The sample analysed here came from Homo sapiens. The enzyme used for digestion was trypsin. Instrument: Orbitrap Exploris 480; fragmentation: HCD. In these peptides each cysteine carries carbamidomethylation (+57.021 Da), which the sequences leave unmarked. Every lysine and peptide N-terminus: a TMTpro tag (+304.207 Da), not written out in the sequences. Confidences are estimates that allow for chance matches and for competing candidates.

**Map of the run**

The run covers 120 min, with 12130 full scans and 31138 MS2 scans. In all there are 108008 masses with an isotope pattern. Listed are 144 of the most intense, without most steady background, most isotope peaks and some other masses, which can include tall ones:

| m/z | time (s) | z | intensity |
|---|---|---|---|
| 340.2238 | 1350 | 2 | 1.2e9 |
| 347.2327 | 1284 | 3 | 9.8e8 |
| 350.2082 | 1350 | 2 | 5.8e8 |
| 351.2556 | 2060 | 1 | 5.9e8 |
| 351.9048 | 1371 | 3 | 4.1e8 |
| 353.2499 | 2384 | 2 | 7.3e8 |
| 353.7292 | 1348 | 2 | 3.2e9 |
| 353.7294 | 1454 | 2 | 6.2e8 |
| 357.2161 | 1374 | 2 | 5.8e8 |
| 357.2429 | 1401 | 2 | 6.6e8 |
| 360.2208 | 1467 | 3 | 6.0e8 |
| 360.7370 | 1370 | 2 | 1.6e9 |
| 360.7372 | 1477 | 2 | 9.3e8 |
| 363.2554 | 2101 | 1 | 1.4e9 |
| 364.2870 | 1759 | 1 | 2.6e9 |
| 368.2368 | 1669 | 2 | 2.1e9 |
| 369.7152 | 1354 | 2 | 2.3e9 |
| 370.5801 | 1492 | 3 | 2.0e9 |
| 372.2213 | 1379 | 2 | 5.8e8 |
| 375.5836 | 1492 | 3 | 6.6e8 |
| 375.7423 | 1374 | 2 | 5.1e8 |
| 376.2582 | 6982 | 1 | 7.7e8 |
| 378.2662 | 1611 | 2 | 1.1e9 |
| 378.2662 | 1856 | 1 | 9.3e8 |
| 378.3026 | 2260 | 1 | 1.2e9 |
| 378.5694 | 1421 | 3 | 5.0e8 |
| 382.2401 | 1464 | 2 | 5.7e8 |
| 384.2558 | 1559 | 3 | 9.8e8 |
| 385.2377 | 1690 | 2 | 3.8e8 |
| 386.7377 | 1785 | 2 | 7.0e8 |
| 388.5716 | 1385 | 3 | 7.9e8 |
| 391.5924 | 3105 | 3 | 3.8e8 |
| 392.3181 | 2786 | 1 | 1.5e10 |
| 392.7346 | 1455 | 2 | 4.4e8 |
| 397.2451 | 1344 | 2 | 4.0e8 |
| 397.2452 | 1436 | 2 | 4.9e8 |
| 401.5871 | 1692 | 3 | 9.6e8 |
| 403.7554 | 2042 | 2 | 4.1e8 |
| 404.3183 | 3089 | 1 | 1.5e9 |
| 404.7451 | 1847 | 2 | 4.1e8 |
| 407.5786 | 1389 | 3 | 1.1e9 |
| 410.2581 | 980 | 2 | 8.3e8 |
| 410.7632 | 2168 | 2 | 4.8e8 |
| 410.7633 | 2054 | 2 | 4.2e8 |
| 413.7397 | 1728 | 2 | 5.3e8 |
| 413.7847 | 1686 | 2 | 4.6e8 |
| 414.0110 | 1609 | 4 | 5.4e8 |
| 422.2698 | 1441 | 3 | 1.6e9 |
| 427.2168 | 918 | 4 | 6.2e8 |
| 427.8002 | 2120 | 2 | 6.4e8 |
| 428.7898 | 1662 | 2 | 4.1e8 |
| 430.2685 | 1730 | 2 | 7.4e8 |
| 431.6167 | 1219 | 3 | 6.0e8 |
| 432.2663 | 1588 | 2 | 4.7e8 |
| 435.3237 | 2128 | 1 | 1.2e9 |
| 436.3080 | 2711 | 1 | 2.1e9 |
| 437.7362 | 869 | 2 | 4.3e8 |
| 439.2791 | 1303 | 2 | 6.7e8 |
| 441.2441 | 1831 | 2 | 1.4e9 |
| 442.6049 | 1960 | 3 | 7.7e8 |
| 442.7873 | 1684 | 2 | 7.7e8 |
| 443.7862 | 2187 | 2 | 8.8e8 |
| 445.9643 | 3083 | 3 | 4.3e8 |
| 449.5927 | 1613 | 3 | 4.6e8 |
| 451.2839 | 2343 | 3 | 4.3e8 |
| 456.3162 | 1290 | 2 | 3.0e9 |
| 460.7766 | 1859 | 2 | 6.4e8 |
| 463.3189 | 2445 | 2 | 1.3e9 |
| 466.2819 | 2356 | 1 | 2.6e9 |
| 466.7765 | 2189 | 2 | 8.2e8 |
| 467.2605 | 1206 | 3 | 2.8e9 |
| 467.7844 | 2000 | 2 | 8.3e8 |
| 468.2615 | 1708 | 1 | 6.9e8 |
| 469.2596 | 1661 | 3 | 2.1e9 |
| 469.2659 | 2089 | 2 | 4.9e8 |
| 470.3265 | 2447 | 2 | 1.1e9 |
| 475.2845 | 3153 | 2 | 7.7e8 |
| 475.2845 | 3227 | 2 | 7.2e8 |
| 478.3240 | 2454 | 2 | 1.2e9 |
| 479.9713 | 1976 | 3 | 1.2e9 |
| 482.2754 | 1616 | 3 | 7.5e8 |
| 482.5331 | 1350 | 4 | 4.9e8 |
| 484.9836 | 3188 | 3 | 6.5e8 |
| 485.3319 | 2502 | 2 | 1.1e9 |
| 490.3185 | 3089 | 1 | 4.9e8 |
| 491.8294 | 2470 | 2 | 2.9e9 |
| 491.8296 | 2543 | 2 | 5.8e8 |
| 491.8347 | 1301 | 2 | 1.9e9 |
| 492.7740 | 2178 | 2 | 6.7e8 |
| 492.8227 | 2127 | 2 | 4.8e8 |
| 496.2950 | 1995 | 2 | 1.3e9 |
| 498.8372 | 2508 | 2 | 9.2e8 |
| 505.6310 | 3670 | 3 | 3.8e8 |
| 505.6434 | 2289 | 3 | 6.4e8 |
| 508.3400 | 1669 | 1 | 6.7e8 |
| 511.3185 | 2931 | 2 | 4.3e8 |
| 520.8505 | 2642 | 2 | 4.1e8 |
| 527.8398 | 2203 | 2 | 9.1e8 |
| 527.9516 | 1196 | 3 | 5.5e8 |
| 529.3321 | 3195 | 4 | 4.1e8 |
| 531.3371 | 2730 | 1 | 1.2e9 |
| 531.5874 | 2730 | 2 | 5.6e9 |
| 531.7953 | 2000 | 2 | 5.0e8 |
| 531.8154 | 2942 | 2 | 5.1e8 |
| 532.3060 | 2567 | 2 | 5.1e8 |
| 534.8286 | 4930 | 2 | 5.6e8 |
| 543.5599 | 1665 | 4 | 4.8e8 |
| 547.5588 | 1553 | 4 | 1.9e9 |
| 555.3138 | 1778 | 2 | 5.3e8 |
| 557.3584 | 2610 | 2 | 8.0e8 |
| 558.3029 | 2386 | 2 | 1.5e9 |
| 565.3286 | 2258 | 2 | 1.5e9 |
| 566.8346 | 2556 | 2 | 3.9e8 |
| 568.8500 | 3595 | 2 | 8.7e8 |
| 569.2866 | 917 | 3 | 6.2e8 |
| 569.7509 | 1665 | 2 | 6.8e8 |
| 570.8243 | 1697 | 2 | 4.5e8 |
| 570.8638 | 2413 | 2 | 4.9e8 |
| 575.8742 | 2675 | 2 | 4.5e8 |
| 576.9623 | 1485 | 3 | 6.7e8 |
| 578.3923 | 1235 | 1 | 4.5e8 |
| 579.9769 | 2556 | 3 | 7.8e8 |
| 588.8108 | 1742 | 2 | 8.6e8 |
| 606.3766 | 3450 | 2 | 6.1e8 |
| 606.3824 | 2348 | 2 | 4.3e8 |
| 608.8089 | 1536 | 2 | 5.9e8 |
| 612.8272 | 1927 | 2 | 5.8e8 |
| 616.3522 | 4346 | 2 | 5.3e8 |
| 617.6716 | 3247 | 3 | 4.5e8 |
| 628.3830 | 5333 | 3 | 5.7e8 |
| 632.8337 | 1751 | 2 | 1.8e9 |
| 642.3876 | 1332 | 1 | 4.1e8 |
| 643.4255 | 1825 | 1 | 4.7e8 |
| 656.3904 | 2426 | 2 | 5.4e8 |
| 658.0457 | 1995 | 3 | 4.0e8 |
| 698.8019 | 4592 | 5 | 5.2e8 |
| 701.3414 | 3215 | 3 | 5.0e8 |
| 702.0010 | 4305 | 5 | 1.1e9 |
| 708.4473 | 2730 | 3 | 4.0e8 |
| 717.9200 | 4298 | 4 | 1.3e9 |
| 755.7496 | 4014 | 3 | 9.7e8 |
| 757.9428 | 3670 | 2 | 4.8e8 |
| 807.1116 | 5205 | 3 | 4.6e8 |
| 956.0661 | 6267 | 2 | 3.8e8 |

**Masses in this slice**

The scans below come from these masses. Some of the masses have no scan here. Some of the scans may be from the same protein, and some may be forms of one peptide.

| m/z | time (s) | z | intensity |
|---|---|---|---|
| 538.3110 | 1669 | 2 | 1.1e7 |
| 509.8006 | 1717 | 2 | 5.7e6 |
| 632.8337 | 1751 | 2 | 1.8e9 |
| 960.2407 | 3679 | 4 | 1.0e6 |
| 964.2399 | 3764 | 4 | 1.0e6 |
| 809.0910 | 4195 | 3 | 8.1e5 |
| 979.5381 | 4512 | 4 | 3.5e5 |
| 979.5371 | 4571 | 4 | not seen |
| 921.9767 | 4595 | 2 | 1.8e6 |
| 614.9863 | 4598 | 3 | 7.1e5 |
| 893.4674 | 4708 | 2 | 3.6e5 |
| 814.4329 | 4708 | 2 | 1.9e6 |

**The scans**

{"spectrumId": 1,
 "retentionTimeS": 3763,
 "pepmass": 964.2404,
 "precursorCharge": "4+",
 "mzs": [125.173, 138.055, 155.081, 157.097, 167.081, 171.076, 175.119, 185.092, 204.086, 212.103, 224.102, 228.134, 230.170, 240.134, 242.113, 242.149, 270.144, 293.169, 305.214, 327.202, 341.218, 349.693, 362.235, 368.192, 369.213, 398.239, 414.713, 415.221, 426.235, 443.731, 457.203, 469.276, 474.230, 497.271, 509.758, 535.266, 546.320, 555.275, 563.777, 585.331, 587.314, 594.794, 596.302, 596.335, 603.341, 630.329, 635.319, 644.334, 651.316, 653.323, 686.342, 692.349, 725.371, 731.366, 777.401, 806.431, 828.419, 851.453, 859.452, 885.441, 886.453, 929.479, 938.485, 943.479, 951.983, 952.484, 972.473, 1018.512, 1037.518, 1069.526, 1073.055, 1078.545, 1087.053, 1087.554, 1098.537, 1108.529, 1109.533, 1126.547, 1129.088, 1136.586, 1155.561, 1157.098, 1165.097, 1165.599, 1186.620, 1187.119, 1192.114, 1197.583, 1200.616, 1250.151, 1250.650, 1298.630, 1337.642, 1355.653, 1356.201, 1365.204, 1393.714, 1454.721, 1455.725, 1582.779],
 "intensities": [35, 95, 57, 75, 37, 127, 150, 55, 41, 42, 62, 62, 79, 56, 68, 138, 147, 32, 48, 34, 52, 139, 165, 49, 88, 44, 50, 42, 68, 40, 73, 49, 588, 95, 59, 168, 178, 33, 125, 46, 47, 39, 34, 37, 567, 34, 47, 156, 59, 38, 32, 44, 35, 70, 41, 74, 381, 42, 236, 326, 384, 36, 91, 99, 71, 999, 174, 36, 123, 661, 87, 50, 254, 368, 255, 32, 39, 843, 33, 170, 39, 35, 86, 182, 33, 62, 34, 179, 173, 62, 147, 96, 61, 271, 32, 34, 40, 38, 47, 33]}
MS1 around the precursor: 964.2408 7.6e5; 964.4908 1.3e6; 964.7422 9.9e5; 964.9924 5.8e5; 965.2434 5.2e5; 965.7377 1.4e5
Proposed sequence: GPSGP[Oxidation]P[Oxidation]GP[Oxidation]DGNKGEP[Oxidation]GVVGAVGTAGPSGPSGLP[Oxidation]GER
Probability correct: 0.75
Source protein: Collagen alpha-2(I) chain (COL1A2, P08123), if the peptide is right
Matched peaks: 175.12 = y1+ | 474.23 = y4+ | 587.31 = y5+ | 644.33 = y6+ | 731.37 = y7+ | 828.42 = y8+ | 414.71 = y8++ | 885.44 = y9+ | 972.47 = y10+ | 1069.53 = y11+ | 535.27 = y11++ | 1126.55 = y12+ | 563.78 = y12++ | 1197.58 = y13+ | 1298.63 = y14+ | 1355.65 = y15+ | 1454.72 = y16+ | 1582.78 = y18+ | 362.24 = b1+ | 546.32 = b3+ | 603.34 = b4+ | 886.45 = b7+ | 859.45 = b12++ | 952.48 = b14++ | 1037.52 = b16++ | 1087.05 = b17++ | 1136.59 = b18++ | 1165.10 = b19++ | 1200.62 = b20++ | 1250.15 = b21++ | 457.20 = y4-NH3+ | 1108.53 = y12-H2O+ | 1337.64 = y15-H2O+ | 585.33 = b4-H2O+ | 943.48 = b14-H2O++ | 1078.55 = b17-NH3++ | 1356.20 = b24-NH3++ | 155.08 = int(GP) | 157.10 = int(GV) | 167.08 = int(PS-H2O) | 171.08 = int(GP[Oxidation]) | 185.09 = int(PS) | 224.10 = int(PSG-H2O) | 228.13 = int(VGA) | 242.11 = int(PSG) | 270.14 = int(P[Oxidation]GV) | 327.20 = int(VVGA) | 369.21 = int(P[Oxidation]GVV) | 426.24 = int(P[Oxidation]GVVG) | 497.27 = int(P[Oxidation]GVVGA) | 305.21 = tag ion | 1087.55 = b17++ 13C | 1109.53 = y12-H2O+ 13C | 1165.60 = b19++ 13C | 1250.65 = b21++ 13C | 1455.73 = y16+ 13C

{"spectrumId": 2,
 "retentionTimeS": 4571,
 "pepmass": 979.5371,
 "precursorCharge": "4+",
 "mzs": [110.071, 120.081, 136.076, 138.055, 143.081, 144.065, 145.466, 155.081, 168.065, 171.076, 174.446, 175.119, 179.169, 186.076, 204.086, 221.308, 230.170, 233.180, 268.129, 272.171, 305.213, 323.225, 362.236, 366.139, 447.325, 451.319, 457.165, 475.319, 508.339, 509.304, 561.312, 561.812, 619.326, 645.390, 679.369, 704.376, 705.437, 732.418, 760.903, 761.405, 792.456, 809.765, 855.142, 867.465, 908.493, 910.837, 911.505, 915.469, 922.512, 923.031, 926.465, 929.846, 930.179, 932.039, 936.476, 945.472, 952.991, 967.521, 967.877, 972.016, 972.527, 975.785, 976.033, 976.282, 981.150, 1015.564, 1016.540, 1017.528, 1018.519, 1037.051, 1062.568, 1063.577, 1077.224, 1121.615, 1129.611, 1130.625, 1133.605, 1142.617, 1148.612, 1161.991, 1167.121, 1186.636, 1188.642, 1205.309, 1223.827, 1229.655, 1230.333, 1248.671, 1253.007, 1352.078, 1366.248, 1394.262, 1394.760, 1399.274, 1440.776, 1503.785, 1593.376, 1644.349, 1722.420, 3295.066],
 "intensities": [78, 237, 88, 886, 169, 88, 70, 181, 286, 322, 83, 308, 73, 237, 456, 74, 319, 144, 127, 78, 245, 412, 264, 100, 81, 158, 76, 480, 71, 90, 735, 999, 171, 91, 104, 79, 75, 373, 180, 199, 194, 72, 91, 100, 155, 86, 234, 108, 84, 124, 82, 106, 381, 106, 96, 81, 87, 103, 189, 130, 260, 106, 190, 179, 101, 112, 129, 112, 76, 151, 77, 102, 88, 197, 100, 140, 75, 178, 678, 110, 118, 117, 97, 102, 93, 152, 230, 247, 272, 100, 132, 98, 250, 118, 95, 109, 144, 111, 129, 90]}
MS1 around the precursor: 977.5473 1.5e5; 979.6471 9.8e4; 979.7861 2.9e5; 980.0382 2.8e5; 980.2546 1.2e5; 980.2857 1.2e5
Proposed sequence: GLP[Oxidation]GSP[Oxidation]GNIGPAGKEGPVGLP[Oxidation]GIDGRP[Oxidation]GPIGPAGAR
Probability correct: 0.30
Source protein: Collagen alpha-2(I) chain (COL1A2, P08123), if the peptide is right
Matched peaks: 175.12 = y1+ | 908.49 = y10+ | 1121.62 = y12+ | 561.31 = y12++ | 972.02 = y21++ | 362.24 = b1+ | 475.32 = b2+ | 645.39 = b4+ | 732.42 = b5+ | 1016.54 = b8+ | 1129.61 = b9+ | 1186.64 = b10+ | 1015.56 = b16++ | 447.33 = a2+ | 305.21 = tag ion | 561.81 = y12++ 13C

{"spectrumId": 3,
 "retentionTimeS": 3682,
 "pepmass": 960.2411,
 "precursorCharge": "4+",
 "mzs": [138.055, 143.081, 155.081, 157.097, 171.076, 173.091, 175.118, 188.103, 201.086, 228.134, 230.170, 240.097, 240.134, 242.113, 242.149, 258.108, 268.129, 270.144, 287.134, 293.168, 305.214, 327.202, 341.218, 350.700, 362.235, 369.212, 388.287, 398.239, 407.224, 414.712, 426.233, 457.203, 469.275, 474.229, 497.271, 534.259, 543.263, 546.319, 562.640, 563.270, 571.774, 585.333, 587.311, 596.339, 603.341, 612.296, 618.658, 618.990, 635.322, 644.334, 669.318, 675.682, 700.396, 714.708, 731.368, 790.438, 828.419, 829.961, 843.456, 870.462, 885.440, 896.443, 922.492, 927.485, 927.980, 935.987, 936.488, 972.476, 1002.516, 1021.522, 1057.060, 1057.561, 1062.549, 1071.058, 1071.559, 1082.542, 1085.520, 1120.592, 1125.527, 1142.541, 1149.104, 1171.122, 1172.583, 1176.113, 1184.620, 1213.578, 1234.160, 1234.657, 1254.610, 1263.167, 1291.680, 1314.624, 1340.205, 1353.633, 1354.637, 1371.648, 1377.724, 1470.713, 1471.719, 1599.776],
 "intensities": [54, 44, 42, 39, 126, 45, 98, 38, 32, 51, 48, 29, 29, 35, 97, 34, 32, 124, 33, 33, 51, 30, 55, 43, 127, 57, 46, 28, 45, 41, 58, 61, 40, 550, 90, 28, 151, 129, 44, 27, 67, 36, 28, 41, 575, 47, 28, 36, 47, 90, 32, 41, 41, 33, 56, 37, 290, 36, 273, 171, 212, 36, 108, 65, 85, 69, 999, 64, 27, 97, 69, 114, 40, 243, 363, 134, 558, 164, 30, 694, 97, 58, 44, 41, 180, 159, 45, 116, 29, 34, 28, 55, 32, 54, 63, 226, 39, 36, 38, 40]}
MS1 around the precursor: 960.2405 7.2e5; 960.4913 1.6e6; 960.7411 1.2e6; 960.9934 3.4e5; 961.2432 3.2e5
Proposed sequence: GPSGPP[Oxidation]GPDGNKGEP[Oxidation]GVVGAVGTAGP[Oxidation]SGPSGLP[Oxidation]GER
Probability correct: 0.75
Source protein: Collagen alpha-2(I) chain (COL1A2, P08123), if the peptide is right
Matched peaks: 175.12 = y1+ | 474.23 = y4+ | 587.31 = y5+ | 644.33 = y6+ | 731.37 = y7+ | 828.42 = y8+ | 414.71 = y8++ | 885.44 = y9+ | 972.48 = y10+ | 1085.52 = y11+ | 543.26 = y11++ | 1142.54 = y12+ | 571.77 = y12++ | 1213.58 = y13+ | 1314.62 = y14+ | 1371.65 = y15+ | 1470.71 = y16+ | 362.24 = b1+ | 546.32 = b3+ | 603.34 = b4+ | 700.40 = b5+ | 870.46 = b7+ | 1082.54 = b9+ | 843.46 = b12++ | 936.49 = b14++ | 1021.52 = b16++ | 1071.06 = b17++ | 1120.59 = b18++ | 1149.10 = b19++ | 1184.62 = b20++ | 1234.16 = b21++ | 287.13 = y2-NH3+ | 457.20 = y4-NH3+ | 534.26 = y11-H2O++ | 1353.63 = y15-H2O+ | 585.33 = b4-H2O+ | 927.98 = b14-NH3++ | 1062.55 = b17-NH3++ | 1176.11 = b20-NH3++ | 1340.21 = b24-NH3++ | 143.08 = int(P[Oxidation]G-CO) | 155.08 = int(GP) | 157.10 = int(GV) | 171.08 = int(P[Oxidation]G) | 173.09 = int(TA) | 201.09 = int(P[Oxidation]S) | 228.13 = int(VGA) | 240.10 = int(GP[Oxidation]S-H2O) | 242.11 = int(PSG) | 258.11 = int(GP[Oxidation]S) | 268.13 = int(GPP[Oxidation]) | 270.14 = int(P[Oxidation]GV) | 327.20 = int(VVGA) | 369.21 = int(P[Oxidation]GVV) | 426.23 = int(P[Oxidation]GVVG) | 497.27 = int(P[Oxidation]GVVGA) | 305.21 = tag ion | 1071.56 = b17++ 13C | 1234.66 = b21++ 13C | 1354.64 = y15-H2O+ 13C | 1471.72 = y16+ 13C

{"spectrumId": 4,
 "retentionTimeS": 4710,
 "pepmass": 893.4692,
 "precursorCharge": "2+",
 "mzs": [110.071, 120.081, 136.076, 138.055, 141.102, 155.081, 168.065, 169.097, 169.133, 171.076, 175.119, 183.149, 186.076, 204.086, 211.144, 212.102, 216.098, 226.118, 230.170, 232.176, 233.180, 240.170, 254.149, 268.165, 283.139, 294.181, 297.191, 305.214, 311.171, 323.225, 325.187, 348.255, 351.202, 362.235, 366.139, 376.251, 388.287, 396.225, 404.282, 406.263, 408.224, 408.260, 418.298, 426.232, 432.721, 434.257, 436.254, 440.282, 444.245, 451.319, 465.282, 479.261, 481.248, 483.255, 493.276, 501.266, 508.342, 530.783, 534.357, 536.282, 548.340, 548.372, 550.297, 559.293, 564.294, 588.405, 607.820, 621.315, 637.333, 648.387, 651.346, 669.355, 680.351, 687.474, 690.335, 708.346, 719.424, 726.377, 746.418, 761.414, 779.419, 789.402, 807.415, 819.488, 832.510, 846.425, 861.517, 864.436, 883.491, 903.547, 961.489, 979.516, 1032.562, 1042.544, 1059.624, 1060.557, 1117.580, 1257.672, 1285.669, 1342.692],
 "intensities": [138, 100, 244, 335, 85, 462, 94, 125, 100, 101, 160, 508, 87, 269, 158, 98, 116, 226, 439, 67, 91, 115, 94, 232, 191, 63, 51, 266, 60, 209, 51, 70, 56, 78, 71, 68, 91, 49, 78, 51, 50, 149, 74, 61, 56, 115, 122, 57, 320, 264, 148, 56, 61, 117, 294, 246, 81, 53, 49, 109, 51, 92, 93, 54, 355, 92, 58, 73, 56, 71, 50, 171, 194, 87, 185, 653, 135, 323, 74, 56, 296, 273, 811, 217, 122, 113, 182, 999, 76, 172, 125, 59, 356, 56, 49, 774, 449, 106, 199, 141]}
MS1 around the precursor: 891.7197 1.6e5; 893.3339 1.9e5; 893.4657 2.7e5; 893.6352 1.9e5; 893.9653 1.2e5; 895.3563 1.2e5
Proposed sequence: GSDGSVGPVGPAGPIGSA
Probability correct: 0.99
Source protein: Collagen alpha-2(I) chain (COL1A2, P08123)
Matched peaks: 444.25 = y5+ | 501.27 = y6+ | 669.36 = y8+ | 726.38 = y9+ | 979.52 = y12+ | 362.24 = b1+ | 564.29 = b3+ | 621.32 = b4+ | 708.35 = b5+ | 807.42 = b6+ | 864.44 = b7+ | 961.49 = b8+ | 1060.56 = b9+ | 1117.58 = b10+ | 1285.67 = b12+ | 1342.69 = b13+ | 216.10 = y3-H2O+ | 426.23 = y5-H2O+ | 483.26 = y6-H2O+ | 651.35 = y8-H2O+ | 690.34 = b5-H2O+ | 789.40 = b6-H2O+ | 846.43 = b7-H2O+ | 1042.54 = b9-H2O+ | 680.35 = a5+ | 779.42 = a6+ | 1032.56 = a9+ | 1257.67 = a12+ | 226.12 = int(GPA) | 254.15 = int(VGP) | 268.17 = int(GPI) | 283.14 = int(GPAG) | 311.17 = int(GPVG) | 325.19 = int(VGPA) | 351.20 = int(PVGP) | 436.25 = int(PAGPI) | 479.26 = int(PVGPAG) | 493.28 = int(PAGPIG) | 305.21 = tag ion

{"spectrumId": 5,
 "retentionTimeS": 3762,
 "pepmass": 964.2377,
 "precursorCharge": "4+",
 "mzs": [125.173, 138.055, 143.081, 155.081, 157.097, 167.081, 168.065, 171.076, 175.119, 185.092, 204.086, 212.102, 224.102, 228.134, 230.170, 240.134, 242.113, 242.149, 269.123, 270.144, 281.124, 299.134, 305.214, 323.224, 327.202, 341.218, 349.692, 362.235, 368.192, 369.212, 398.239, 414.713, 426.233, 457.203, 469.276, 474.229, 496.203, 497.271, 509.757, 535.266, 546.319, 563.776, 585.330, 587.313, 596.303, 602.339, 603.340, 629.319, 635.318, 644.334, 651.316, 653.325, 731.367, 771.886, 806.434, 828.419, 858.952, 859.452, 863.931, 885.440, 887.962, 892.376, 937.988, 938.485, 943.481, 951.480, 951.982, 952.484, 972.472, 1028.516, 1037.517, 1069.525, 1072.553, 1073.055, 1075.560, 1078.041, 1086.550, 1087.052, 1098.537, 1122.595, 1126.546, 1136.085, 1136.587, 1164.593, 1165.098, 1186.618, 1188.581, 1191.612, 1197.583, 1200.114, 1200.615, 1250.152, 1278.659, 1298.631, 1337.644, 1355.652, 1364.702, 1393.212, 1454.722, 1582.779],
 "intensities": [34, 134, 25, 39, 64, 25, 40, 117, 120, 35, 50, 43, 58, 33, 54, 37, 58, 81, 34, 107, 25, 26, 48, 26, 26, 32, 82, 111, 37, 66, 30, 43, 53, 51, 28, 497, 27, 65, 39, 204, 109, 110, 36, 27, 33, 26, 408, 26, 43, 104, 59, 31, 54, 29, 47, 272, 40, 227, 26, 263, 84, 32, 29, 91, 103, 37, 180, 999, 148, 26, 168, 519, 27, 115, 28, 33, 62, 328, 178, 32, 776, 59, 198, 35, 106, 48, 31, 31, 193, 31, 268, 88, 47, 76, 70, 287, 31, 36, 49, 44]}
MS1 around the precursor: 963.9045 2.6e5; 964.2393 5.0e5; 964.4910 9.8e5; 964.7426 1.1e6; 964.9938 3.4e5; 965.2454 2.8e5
Proposed sequence: GPSGP[Oxidation]P[Oxidation]GP[Oxidation]DGNKGEP[Oxidation]GVVGAVGTAGPSGPSGLP[Oxidation]GER
Probability correct: 0.40
Source protein: Collagen alpha-2(I) chain (COL1A2, P08123), if the peptide is right
Matched peaks: 175.12 = y1+ | 474.23 = y4+ | 587.31 = y5+ | 644.33 = y6+ | 731.37 = y7+ | 828.42 = y8+ | 414.71 = y8++ | 885.44 = y9+ | 972.47 = y10+ | 1069.53 = y11+ | 535.27 = y11++ | 1126.55 = y12+ | 563.78 = y12++ | 1197.58 = y13+ | 1298.63 = y14+ | 1355.65 = y15+ | 1454.72 = y16+ | 1582.78 = y18+ | 362.24 = b1+ | 546.32 = b3+ | 603.34 = b4+ | 859.45 = b12++ | 887.96 = b13++ | 952.48 = b14++ | 1037.52 = b16++ | 1087.05 = b17++ | 1136.59 = b18++ | 1165.10 = b19++ | 1200.62 = b20++ | 1250.15 = b21++ | 1278.66 = b22++ | 1364.70 = b24++ | 1393.21 = b25++ | 457.20 = y4-NH3+ | 1337.64 = y15-H2O+ | 585.33 = b4-H2O+ | 943.48 = b14-H2O++ | 1028.52 = b16-H2O++ | 1078.04 = b17-H2O++ | 1191.61 = b20-H2O++ | 143.08 = int(GP[Oxidation]-CO) | 155.08 = int(GP) | 157.10 = int(GV) | 167.08 = int(PS-H2O) | 171.08 = int(GP[Oxidation]) | 185.09 = int(PS) | 224.10 = int(PSG-H2O) | 228.13 = int(VGA) | 242.11 = int(PSG) | 270.14 = int(P[Oxidation]GV) | 299.13 = int(GPSG) | 327.20 = int(VVGA) | 369.21 = int(P[Oxidation]GVV) | 426.23 = int(P[Oxidation]GVVG) | 497.27 = int(P[Oxidation]GVVGA) | 305.21 = tag ion

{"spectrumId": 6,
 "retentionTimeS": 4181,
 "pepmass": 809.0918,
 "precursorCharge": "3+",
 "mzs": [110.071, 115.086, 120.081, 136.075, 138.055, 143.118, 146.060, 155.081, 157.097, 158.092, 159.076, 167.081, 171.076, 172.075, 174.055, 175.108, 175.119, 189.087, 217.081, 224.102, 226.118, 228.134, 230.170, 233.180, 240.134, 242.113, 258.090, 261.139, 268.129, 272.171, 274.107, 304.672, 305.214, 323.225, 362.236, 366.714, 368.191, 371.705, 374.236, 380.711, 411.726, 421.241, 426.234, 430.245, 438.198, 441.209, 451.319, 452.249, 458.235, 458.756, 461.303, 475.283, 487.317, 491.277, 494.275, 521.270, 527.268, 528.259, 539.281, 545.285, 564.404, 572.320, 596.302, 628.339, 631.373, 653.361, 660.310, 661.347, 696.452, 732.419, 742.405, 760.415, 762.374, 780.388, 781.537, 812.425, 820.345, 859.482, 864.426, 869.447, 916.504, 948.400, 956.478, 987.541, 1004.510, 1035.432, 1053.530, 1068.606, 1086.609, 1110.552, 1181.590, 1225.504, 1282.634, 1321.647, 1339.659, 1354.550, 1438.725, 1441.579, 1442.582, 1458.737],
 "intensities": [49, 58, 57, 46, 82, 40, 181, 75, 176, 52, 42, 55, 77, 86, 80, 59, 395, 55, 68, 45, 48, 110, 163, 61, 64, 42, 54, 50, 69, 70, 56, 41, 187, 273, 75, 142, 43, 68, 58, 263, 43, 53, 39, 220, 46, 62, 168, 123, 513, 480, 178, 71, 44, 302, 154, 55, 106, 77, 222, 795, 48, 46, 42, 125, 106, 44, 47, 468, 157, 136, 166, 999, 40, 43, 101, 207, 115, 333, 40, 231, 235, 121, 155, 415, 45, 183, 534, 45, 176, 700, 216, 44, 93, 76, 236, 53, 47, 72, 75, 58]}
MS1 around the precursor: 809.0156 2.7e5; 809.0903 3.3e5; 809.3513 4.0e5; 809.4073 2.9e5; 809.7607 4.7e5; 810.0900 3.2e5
Proposed sequence: GEP[Oxidation]GVVGAVGTAGPSGPSGLPGER
Probability correct: 0.75
Source protein: Collagen alpha-2(I) chain (COL1A2, P08123), if the peptide is right
Matched peaks: 175.12 = y1+ | 458.24 = y4+ | 628.34 = y6+ | 812.43 = y8+ | 869.45 = y9+ | 956.48 = y10+ | 1053.53 = y11+ | 527.27 = y11++ | 1110.55 = y12+ | 1181.59 = y13+ | 1282.63 = y14+ | 1339.66 = y15+ | 1438.73 = y16+ | 362.24 = b1+ | 491.28 = b2+ | 661.35 = b4+ | 760.42 = b5+ | 859.48 = b6+ | 916.50 = b7+ | 987.54 = b8+ | 1086.61 = b9+ | 158.09 = y1-NH3+ | 441.21 = y4-NH3+ | 1321.65 = y15-H2O+ | 742.41 = b5-H2O+ | 1068.61 = b9-H2O+ | 732.42 = a5+ | 155.08 = int(GP) | 157.10 = int(GV) | 159.08 = int(GT) | 171.08 = int(P[Oxidation]G) | 224.10 = int(GPS-H2O) | 226.12 = int(AGP) | 228.13 = int(VGA) | 242.11 = int(GPS) | 426.23 = int(P[Oxidation]GVVG) | 452.25 = int(PSGLP) | 305.21 = tag ion

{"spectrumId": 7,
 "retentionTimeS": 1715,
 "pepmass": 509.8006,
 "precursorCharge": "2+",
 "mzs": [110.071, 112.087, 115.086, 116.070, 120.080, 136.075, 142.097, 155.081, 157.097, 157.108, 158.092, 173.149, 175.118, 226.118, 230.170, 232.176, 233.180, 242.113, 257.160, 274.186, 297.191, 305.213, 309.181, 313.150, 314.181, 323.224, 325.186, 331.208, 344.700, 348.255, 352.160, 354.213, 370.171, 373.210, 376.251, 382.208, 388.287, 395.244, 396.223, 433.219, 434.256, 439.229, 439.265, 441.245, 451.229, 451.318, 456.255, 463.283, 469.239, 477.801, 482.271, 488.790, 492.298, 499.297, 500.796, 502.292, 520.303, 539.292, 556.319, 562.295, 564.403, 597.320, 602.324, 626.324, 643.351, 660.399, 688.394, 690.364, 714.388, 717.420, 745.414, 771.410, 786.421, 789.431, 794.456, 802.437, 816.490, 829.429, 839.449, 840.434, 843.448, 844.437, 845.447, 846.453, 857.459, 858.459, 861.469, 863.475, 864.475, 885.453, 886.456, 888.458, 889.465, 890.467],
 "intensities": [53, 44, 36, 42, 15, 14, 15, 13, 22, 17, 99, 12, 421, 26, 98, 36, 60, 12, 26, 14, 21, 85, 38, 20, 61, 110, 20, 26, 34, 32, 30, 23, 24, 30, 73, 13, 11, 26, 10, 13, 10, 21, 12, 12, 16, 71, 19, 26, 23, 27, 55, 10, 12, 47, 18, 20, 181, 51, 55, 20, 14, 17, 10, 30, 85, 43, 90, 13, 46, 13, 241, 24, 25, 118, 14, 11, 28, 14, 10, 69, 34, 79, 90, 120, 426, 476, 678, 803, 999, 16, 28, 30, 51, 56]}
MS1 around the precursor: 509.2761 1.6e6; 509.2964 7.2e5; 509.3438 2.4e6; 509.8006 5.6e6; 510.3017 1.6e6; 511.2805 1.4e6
Proposed sequence: ASGPAGVR
Probability correct: 0.99
Source protein: Collagen alpha-2(I) chain (COL1A2, P08123)
Matched peaks: 175.12 = y1+ | 274.19 = y2+ | 331.21 = y3+ | 499.30 = y5+ | 556.32 = y6+ | 643.35 = y7+ | 376.25 = b1+ | 463.28 = b2+ | 520.30 = b3+ | 688.39 = b5+ | 745.41 = b6+ | 157.11 = y1-H2O+ | 158.09 = y1-NH3+ | 257.16 = y2-NH3+ | 314.18 = y3-NH3+ | 482.27 = y5-NH3+ | 539.29 = y6-NH3+ | 626.32 = y7-NH3+ | 502.29 = b3-H2O+ | 348.26 = a1+ | 660.40 = a5+ | 717.42 = a6+ | 500.80 = parent-H2O++ | 226.12 = int(GPA) | 242.11 = int(SGP) | 313.15 = int(SGPA) | 325.19 = int(PAGV) | 112.09 = Imm-R-NH3 | 305.21 = tag ion

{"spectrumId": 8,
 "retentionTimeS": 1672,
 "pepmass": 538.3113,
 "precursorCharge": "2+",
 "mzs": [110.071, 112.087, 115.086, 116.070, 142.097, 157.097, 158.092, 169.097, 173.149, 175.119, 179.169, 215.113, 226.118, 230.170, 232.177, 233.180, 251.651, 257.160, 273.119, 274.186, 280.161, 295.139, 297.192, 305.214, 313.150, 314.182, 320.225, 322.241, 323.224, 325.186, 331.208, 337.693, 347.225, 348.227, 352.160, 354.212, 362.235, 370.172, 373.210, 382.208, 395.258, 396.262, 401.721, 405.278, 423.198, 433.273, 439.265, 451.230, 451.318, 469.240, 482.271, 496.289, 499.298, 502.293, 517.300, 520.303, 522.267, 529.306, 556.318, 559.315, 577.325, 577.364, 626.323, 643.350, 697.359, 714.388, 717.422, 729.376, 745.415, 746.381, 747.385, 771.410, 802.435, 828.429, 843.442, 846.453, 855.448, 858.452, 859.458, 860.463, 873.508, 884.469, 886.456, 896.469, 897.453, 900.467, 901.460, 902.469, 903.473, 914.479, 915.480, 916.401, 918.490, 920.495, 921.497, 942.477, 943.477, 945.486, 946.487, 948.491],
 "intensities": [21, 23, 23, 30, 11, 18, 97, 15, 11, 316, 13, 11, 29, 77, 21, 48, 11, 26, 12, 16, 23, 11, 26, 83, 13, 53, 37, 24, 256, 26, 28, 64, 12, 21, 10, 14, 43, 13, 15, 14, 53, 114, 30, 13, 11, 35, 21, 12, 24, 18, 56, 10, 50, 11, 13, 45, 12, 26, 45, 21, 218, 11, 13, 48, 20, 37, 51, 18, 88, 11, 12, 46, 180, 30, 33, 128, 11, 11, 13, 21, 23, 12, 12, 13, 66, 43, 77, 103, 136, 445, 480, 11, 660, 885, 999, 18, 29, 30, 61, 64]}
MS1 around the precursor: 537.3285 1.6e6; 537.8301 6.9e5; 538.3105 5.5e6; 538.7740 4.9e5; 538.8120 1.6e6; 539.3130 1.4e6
Relative to scan 7, this peptide measures about 57.02 Da heavier. The peaks in common include scan 7's y1+, y2+, y3+, y5+, y6+ and y7+. Moved by the same mass: that scan's b1+ to 433.27 (b2+ here), b2+ to 520.30 (b3+ here), b3+ to 577.33 (b4+ here), b5+ to 745.42 (b6+ here), b6+ to 802.44 (b7+ here).
Proposed sequence: GASGPAGVR
Probability correct: 0.99
Source protein: Collagen alpha-2(I) chain (COL1A2, P08123)
Matched peaks: 175.12 = y1+ | 274.19 = y2+ | 331.21 = y3+ | 499.30 = y5+ | 556.32 = y6+ | 643.35 = y7+ | 714.39 = y8+ | 362.24 = b1+ | 433.27 = b2+ | 520.30 = b3+ | 577.33 = b4+ | 745.42 = b6+ | 802.44 = b7+ | 158.09 = y1-NH3+ | 257.16 = y2-NH3+ | 314.18 = y3-NH3+ | 482.27 = y5-NH3+ | 626.32 = y7-NH3+ | 697.36 = y8-NH3+ | 502.29 = b3-H2O+ | 559.32 = b4-H2O+ | 405.28 = a2+ | 717.42 = a6+ | 529.31 = parent-H2O++ | 226.12 = int(GPA) | 313.15 = int(ASGP) | 325.19 = int(PAGV) | 112.09 = Imm-R-NH3 | 305.21 = tag ion

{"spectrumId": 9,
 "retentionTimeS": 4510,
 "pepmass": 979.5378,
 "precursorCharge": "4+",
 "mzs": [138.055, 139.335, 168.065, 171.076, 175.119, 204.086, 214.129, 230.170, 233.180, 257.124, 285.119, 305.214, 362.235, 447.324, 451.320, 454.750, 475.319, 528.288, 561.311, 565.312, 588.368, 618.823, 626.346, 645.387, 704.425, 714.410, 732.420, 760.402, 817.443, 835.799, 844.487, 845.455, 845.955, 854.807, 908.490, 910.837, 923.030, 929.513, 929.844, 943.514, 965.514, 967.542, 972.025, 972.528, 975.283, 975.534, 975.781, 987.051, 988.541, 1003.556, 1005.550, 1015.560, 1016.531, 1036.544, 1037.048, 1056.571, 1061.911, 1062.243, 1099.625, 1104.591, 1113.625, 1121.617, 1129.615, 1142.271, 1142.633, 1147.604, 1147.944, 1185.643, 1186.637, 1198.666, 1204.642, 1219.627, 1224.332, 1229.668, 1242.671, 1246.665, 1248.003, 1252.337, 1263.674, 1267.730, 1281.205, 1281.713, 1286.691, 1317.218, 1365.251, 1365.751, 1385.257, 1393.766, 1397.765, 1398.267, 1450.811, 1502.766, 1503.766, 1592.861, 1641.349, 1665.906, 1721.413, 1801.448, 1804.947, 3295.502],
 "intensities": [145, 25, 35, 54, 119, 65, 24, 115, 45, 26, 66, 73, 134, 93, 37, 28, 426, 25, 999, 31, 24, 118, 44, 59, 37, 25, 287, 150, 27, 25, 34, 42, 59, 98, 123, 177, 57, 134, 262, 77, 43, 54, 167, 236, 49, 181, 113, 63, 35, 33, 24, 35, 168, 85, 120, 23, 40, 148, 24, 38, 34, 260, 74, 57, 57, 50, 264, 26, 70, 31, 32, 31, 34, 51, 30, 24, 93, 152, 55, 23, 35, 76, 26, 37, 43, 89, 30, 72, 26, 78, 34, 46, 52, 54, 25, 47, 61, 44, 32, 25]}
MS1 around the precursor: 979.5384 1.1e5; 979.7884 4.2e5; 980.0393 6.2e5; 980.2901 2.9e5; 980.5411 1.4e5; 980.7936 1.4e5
Proposed sequence: GLP[Oxidation]GSP[Oxidation]GNIGPAGKEGPVGLP[Oxidation]GIDGRP[Oxidation]GPIGPAGAR
Probability correct: 0.70
Source protein: Collagen alpha-2(I) chain (COL1A2, P08123), if the peptide is right
Matched peaks: 175.12 = y1+ | 528.29 = y6+ | 908.49 = y10+ | 454.75 = y10++ | 1121.62 = y12+ | 561.31 = y12++ | 618.82 = y13++ | 760.40 = y16++ | 943.51 = y20++ | 972.03 = y21++ | 1036.54 = y22++ | 1281.21 = y24++ | 1365.25 = y26++ | 1393.77 = y27++ | 929.51 = y27+++ | 1061.91 = y31+++ | 1147.60 = y34+++ | 362.24 = b1+ | 475.32 = b2+ | 588.37 = b3+ | 645.39 = b4+ | 732.42 = b5+ | 1016.53 = b8+ | 1129.62 = b9+ | 1186.64 = b10+ | 987.05 = b15++ | 1015.56 = b16++ | 1113.63 = b18++ | 1198.67 = b20++ | 1397.77 = b24++ | 1104.59 = y12-NH3+ | 1502.77 = y16-NH3+ | 1385.26 = y27-NH3++ | 714.41 = b5-H2O+ | 447.32 = a2+ | 704.43 = a5+ | 988.54 = a8+ | 975.28 = parent-NH3++++ | 171.08 = int(P[Oxidation]G) | 214.13 = int(GR) | 285.12 = int(P[Oxidation]GN) | 844.49 = int(PAGKEG) | 305.21 = tag ion | 929.84 = y27+++ 13C | 972.53 = y21++ 13C | 975.53 = parent-NH3++++ 13C | 975.78 = parent-NH3++++ 13C2 | 1037.05 = y22++ 13C | 1281.71 = y24++ 13C | 1365.75 = y26++ 13C | 1398.27 = b24++ 13C | 1503.77 = y16-NH3+ 13C

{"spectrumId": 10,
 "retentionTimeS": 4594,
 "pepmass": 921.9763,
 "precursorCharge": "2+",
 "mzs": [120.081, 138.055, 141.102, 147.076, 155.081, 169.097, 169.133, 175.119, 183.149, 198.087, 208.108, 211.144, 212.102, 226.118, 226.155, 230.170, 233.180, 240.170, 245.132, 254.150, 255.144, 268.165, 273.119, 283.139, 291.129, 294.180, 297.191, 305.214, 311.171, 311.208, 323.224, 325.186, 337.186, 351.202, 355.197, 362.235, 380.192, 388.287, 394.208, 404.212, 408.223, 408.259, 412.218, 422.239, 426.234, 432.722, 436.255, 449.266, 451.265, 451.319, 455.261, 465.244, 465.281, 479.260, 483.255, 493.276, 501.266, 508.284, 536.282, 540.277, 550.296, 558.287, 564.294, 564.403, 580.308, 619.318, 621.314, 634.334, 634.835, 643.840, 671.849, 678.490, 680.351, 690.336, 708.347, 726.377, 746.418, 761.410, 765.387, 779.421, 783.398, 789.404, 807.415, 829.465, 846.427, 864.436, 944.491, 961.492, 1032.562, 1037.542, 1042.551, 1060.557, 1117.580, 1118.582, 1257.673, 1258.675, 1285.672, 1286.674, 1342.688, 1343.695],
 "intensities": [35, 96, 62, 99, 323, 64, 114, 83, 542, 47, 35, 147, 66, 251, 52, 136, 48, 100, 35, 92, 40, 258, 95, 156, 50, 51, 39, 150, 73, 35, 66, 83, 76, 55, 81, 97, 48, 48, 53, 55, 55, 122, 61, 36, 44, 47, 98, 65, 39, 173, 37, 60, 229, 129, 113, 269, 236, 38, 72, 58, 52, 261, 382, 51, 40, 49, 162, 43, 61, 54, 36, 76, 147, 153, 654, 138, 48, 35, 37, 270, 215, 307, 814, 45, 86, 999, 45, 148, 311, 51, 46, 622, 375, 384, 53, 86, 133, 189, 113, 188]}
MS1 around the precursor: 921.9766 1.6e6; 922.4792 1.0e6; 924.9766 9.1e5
Against scan 4, the neutral mass is about 57.01 Da heavier. Shared peaks include that scan's b5+, b6+, b7+, b8+, b9+, b10+, b12+ and b13+. Shifted by that mass: that scan's y5+ to 501.27 (y6+ here), y6+ to 558.29 (y7+ here), y8+ to 726.38 (y9+ here), y9+ to 783.40 (y10+ here).
Proposed sequence: GSDGSVGPVGPAGPIGSAG
Probability correct: 0.99
Source protein: Collagen alpha-2(I) chain (COL1A2, P08123)
Matched peaks: 147.08 = y2+ | 291.13 = y4+ | 404.21 = y5+ | 501.27 = y6+ | 558.29 = y7+ | 726.38 = y9+ | 783.40 = y10+ | 362.24 = b1+ | 449.27 = b2+ | 564.29 = b3+ | 621.31 = b4+ | 708.35 = b5+ | 807.42 = b6+ | 864.44 = b7+ | 961.49 = b8+ | 1060.56 = b9+ | 1117.58 = b10+ | 1285.67 = b12+ | 1342.69 = b13+ | 273.12 = y4-H2O+ | 483.26 = y6-H2O+ | 540.28 = y7-H2O+ | 765.39 = y10-H2O+ | 690.34 = b5-H2O+ | 789.40 = b6-H2O+ | 846.43 = b7-H2O+ | 1042.55 = b9-H2O+ | 680.35 = a5+ | 779.42 = a6+ | 1032.56 = a9+ | 1257.67 = a12+ | 141.10 = int(PA-CO) | 155.08 = int(GP) | 169.10 = int(PA) | 183.15 = int(PI-CO) | 211.14 = int(PI) | 226.12 = int(GPA) | 254.15 = int(VGP) | 268.17 = int(GPI) | 283.14 = int(GPAG) | 311.17 = int(GPVG) | 325.19 = int(VGPA) | 351.20 = int(PVGP) | 355.20 = int(PIGS) | 422.24 = int(PVGPA) | 426.23 = int(PIGSA) | 436.26 = int(PAGPI) | 479.26 = int(PVGPAG) | 493.28 = int(PAGPIG) | 305.21 = tag ion | 1118.58 = b10+ 13C | 1286.67 = b12+ 13C

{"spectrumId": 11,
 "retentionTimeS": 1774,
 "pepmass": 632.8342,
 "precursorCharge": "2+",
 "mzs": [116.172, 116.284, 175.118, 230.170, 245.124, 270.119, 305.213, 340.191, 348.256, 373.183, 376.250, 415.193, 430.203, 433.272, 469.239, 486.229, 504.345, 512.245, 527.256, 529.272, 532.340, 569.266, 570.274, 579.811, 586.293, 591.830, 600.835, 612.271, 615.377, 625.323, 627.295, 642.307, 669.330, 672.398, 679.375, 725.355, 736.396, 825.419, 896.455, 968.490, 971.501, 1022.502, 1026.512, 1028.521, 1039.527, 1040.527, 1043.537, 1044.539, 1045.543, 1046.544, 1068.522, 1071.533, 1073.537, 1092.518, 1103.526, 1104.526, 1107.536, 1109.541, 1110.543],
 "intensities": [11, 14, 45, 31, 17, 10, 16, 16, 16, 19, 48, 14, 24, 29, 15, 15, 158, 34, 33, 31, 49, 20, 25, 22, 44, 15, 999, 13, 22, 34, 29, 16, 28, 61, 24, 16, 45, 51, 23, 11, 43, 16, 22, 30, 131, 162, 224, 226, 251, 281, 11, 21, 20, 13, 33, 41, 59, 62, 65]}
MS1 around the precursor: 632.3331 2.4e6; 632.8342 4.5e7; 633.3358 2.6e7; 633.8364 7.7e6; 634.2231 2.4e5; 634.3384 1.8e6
Proposed sequence: AGVM[Oxidation]GPP[Oxidation]GSR
Probability correct: 0.40
Source protein: Collagen alpha-2(I) chain (COL1A2, P08123), if the peptide is right
Matched peaks: 175.12 = y1+ | 529.27 = y5+ | 586.29 = y6+ | 376.25 = b1+ | 433.27 = b2+ | 532.34 = b3+ | 679.38 = b4+ | 736.40 = b5+ | 245.12 = y2-NH3+ | 415.19 = y4-NH3+ | 512.25 = y5-NH3+ | 569.27 = y6-NH3+ | 669.33 = y7-CH4SO+ | 825.42 = y9-CH4SO+ | 615.38 = b4-CH4SO+ | 672.40 = b5-CH4SO+ | 348.26 = a1+ | 504.35 = a3+ | 600.84 = parent-CH4SO++ | 305.21 = tag ion

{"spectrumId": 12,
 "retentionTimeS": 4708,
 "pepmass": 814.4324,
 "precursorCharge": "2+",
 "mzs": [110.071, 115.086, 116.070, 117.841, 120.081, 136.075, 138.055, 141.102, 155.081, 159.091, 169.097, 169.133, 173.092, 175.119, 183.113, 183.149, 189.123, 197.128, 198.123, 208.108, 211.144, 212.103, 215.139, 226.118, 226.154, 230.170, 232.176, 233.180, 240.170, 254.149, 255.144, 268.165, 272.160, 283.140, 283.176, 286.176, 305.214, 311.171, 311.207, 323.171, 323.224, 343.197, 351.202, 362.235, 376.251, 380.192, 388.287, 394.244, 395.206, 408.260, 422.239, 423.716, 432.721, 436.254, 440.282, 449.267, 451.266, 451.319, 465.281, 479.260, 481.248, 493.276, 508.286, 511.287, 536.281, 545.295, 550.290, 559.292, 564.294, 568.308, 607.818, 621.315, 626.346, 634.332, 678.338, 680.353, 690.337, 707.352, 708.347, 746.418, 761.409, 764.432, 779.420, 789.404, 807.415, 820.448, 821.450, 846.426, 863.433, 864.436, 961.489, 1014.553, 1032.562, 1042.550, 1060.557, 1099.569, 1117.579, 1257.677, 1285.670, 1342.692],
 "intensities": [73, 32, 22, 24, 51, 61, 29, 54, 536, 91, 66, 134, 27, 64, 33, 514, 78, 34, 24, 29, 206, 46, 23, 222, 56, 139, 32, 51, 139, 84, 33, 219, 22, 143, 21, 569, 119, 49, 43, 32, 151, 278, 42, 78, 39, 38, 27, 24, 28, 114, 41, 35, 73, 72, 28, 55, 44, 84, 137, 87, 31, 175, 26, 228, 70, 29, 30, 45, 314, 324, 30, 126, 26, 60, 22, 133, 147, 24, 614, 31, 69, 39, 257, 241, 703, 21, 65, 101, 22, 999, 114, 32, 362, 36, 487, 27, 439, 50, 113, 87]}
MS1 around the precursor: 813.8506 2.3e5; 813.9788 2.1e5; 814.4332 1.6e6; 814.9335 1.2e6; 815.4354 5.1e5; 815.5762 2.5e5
Relative to scan 4, this peptide measures about 158.07 Da lighter. The two peak together, so the shorter may have broken off the longer in the ion source. The peaks in common include scan 4's b5+, b6+, b7+, b8+, b9+, b10+, b12+ and b13+. Shifted by that mass: scan 4's y5+ to 286.18 (y3+ here), y6+ to 343.20 (y4+ here), y8+ to 511.29 (y6+ here), y9+ to 568.31 (y7+ here), y12+ to 821.45 (y10+ here).
Proposed sequence: GSDGSVGPVGPAGPIG
Probability correct: 0.99
Source protein: Collagen alpha-2(I) chain (COL1A2, P08123)
Matched peaks: 189.12 = y2+ | 286.18 = y3+ | 343.20 = y4+ | 511.29 = y6+ | 568.31 = y7+ | 764.43 = y9+ | 821.45 = y10+ | 362.24 = b1+ | 449.27 = b2+ | 564.29 = b3+ | 621.32 = b4+ | 708.35 = b5+ | 807.42 = b6+ | 864.44 = b7+ | 961.49 = b8+ | 1060.56 = b9+ | 1117.58 = b10+ | 1285.67 = b12+ | 1342.69 = b13+ | 268.17 = y3-H2O+ | 690.34 = b5-H2O+ | 789.40 = b6-H2O+ | 846.43 = b7-H2O+ | 1042.55 = b9-H2O+ | 1099.57 = b10-H2O+ | 680.35 = a5+ | 779.42 = a6+ | 1032.56 = a9+ | 1257.68 = a12+ | 141.10 = int(PA-CO) | 155.08 = int(GP) | 169.10 = int(PA) | 169.13 = int(PV-CO) | 183.15 = int(PI-CO) | 197.13 = int(PV) | 211.14 = int(PI) | 226.12 = int(GPA) | 254.15 = int(VGP) | 283.14 = int(GPAG) | 311.17 = int(GPVG) | 323.17 = int(PAGP) | 351.20 = int(PVGP) | 422.24 = int(PVGPA) | 436.25 = int(PAGPI) | 479.26 = int(PVGPAG) | 305.21 = tag ion

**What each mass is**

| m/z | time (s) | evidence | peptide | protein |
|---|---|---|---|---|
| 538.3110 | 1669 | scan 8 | GASGPAGVR | COL1A2 |
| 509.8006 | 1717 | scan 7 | ASGPAGVR | COL1A2 |
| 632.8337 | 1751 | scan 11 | AGVM[Oxidation]GPP[Oxidation]GSR (only a guess) | COL1A2, if the peptide is right |
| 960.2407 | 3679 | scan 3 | GPSGPP[Oxidation]GPDGNKGEP[Oxidation]GVVGAVGTAGP[Oxidation]SGPSGLP[Oxidation]GER (uncertain) | COL1A2, if the peptide is right |
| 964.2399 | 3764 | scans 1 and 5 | GPSGP[Oxidation]P[Oxidation]GP[Oxidation]DGNKGEP[Oxidation]GVVGAVGTAGPSGPSGLP[Oxidation]GER (uncertain) | COL1A2, if the peptide is right |
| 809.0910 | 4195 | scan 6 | GEP[Oxidation]GVVGAVGTAGPSGPSGLPGER (uncertain) | COL1A2, if the peptide is right |
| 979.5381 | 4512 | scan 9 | GLP[Oxidation]GSP[Oxidation]GNIGPAGKEGPVGLP[Oxidation]GIDGRP[Oxidation]GPIGPAGAR (uncertain) | COL1A2, if the peptide is right |
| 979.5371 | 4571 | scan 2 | GLP[Oxidation]GSP[Oxidation]GNIGPAGKEGPVGLP[Oxidation]GIDGRP[Oxidation]GPIGPAGAR (only a guess) | COL1A2, if the peptide is right |
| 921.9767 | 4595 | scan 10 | GSDGSVGPVGPAGPIGSAG | COL1A2 |
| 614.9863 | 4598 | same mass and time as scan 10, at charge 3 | GSDGSVGPVGPAGPIGSAG | COL1A2 |
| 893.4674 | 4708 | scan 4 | GSDGSVGPVGPAGPIGSA | COL1A2 |
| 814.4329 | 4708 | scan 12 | GSDGSVGPVGPAGPIG | COL1A2 |

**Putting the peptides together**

- Scans 4, 7, 8, 10 and 12: 5 peptides of Collagen alpha-2(I) chain (COL1A2, P08123). These scans cover residues 235-253 and 424-432 of its 1366 residues. Scans 1, 2, 3, 5, 6, 9 and 11 may belong here too.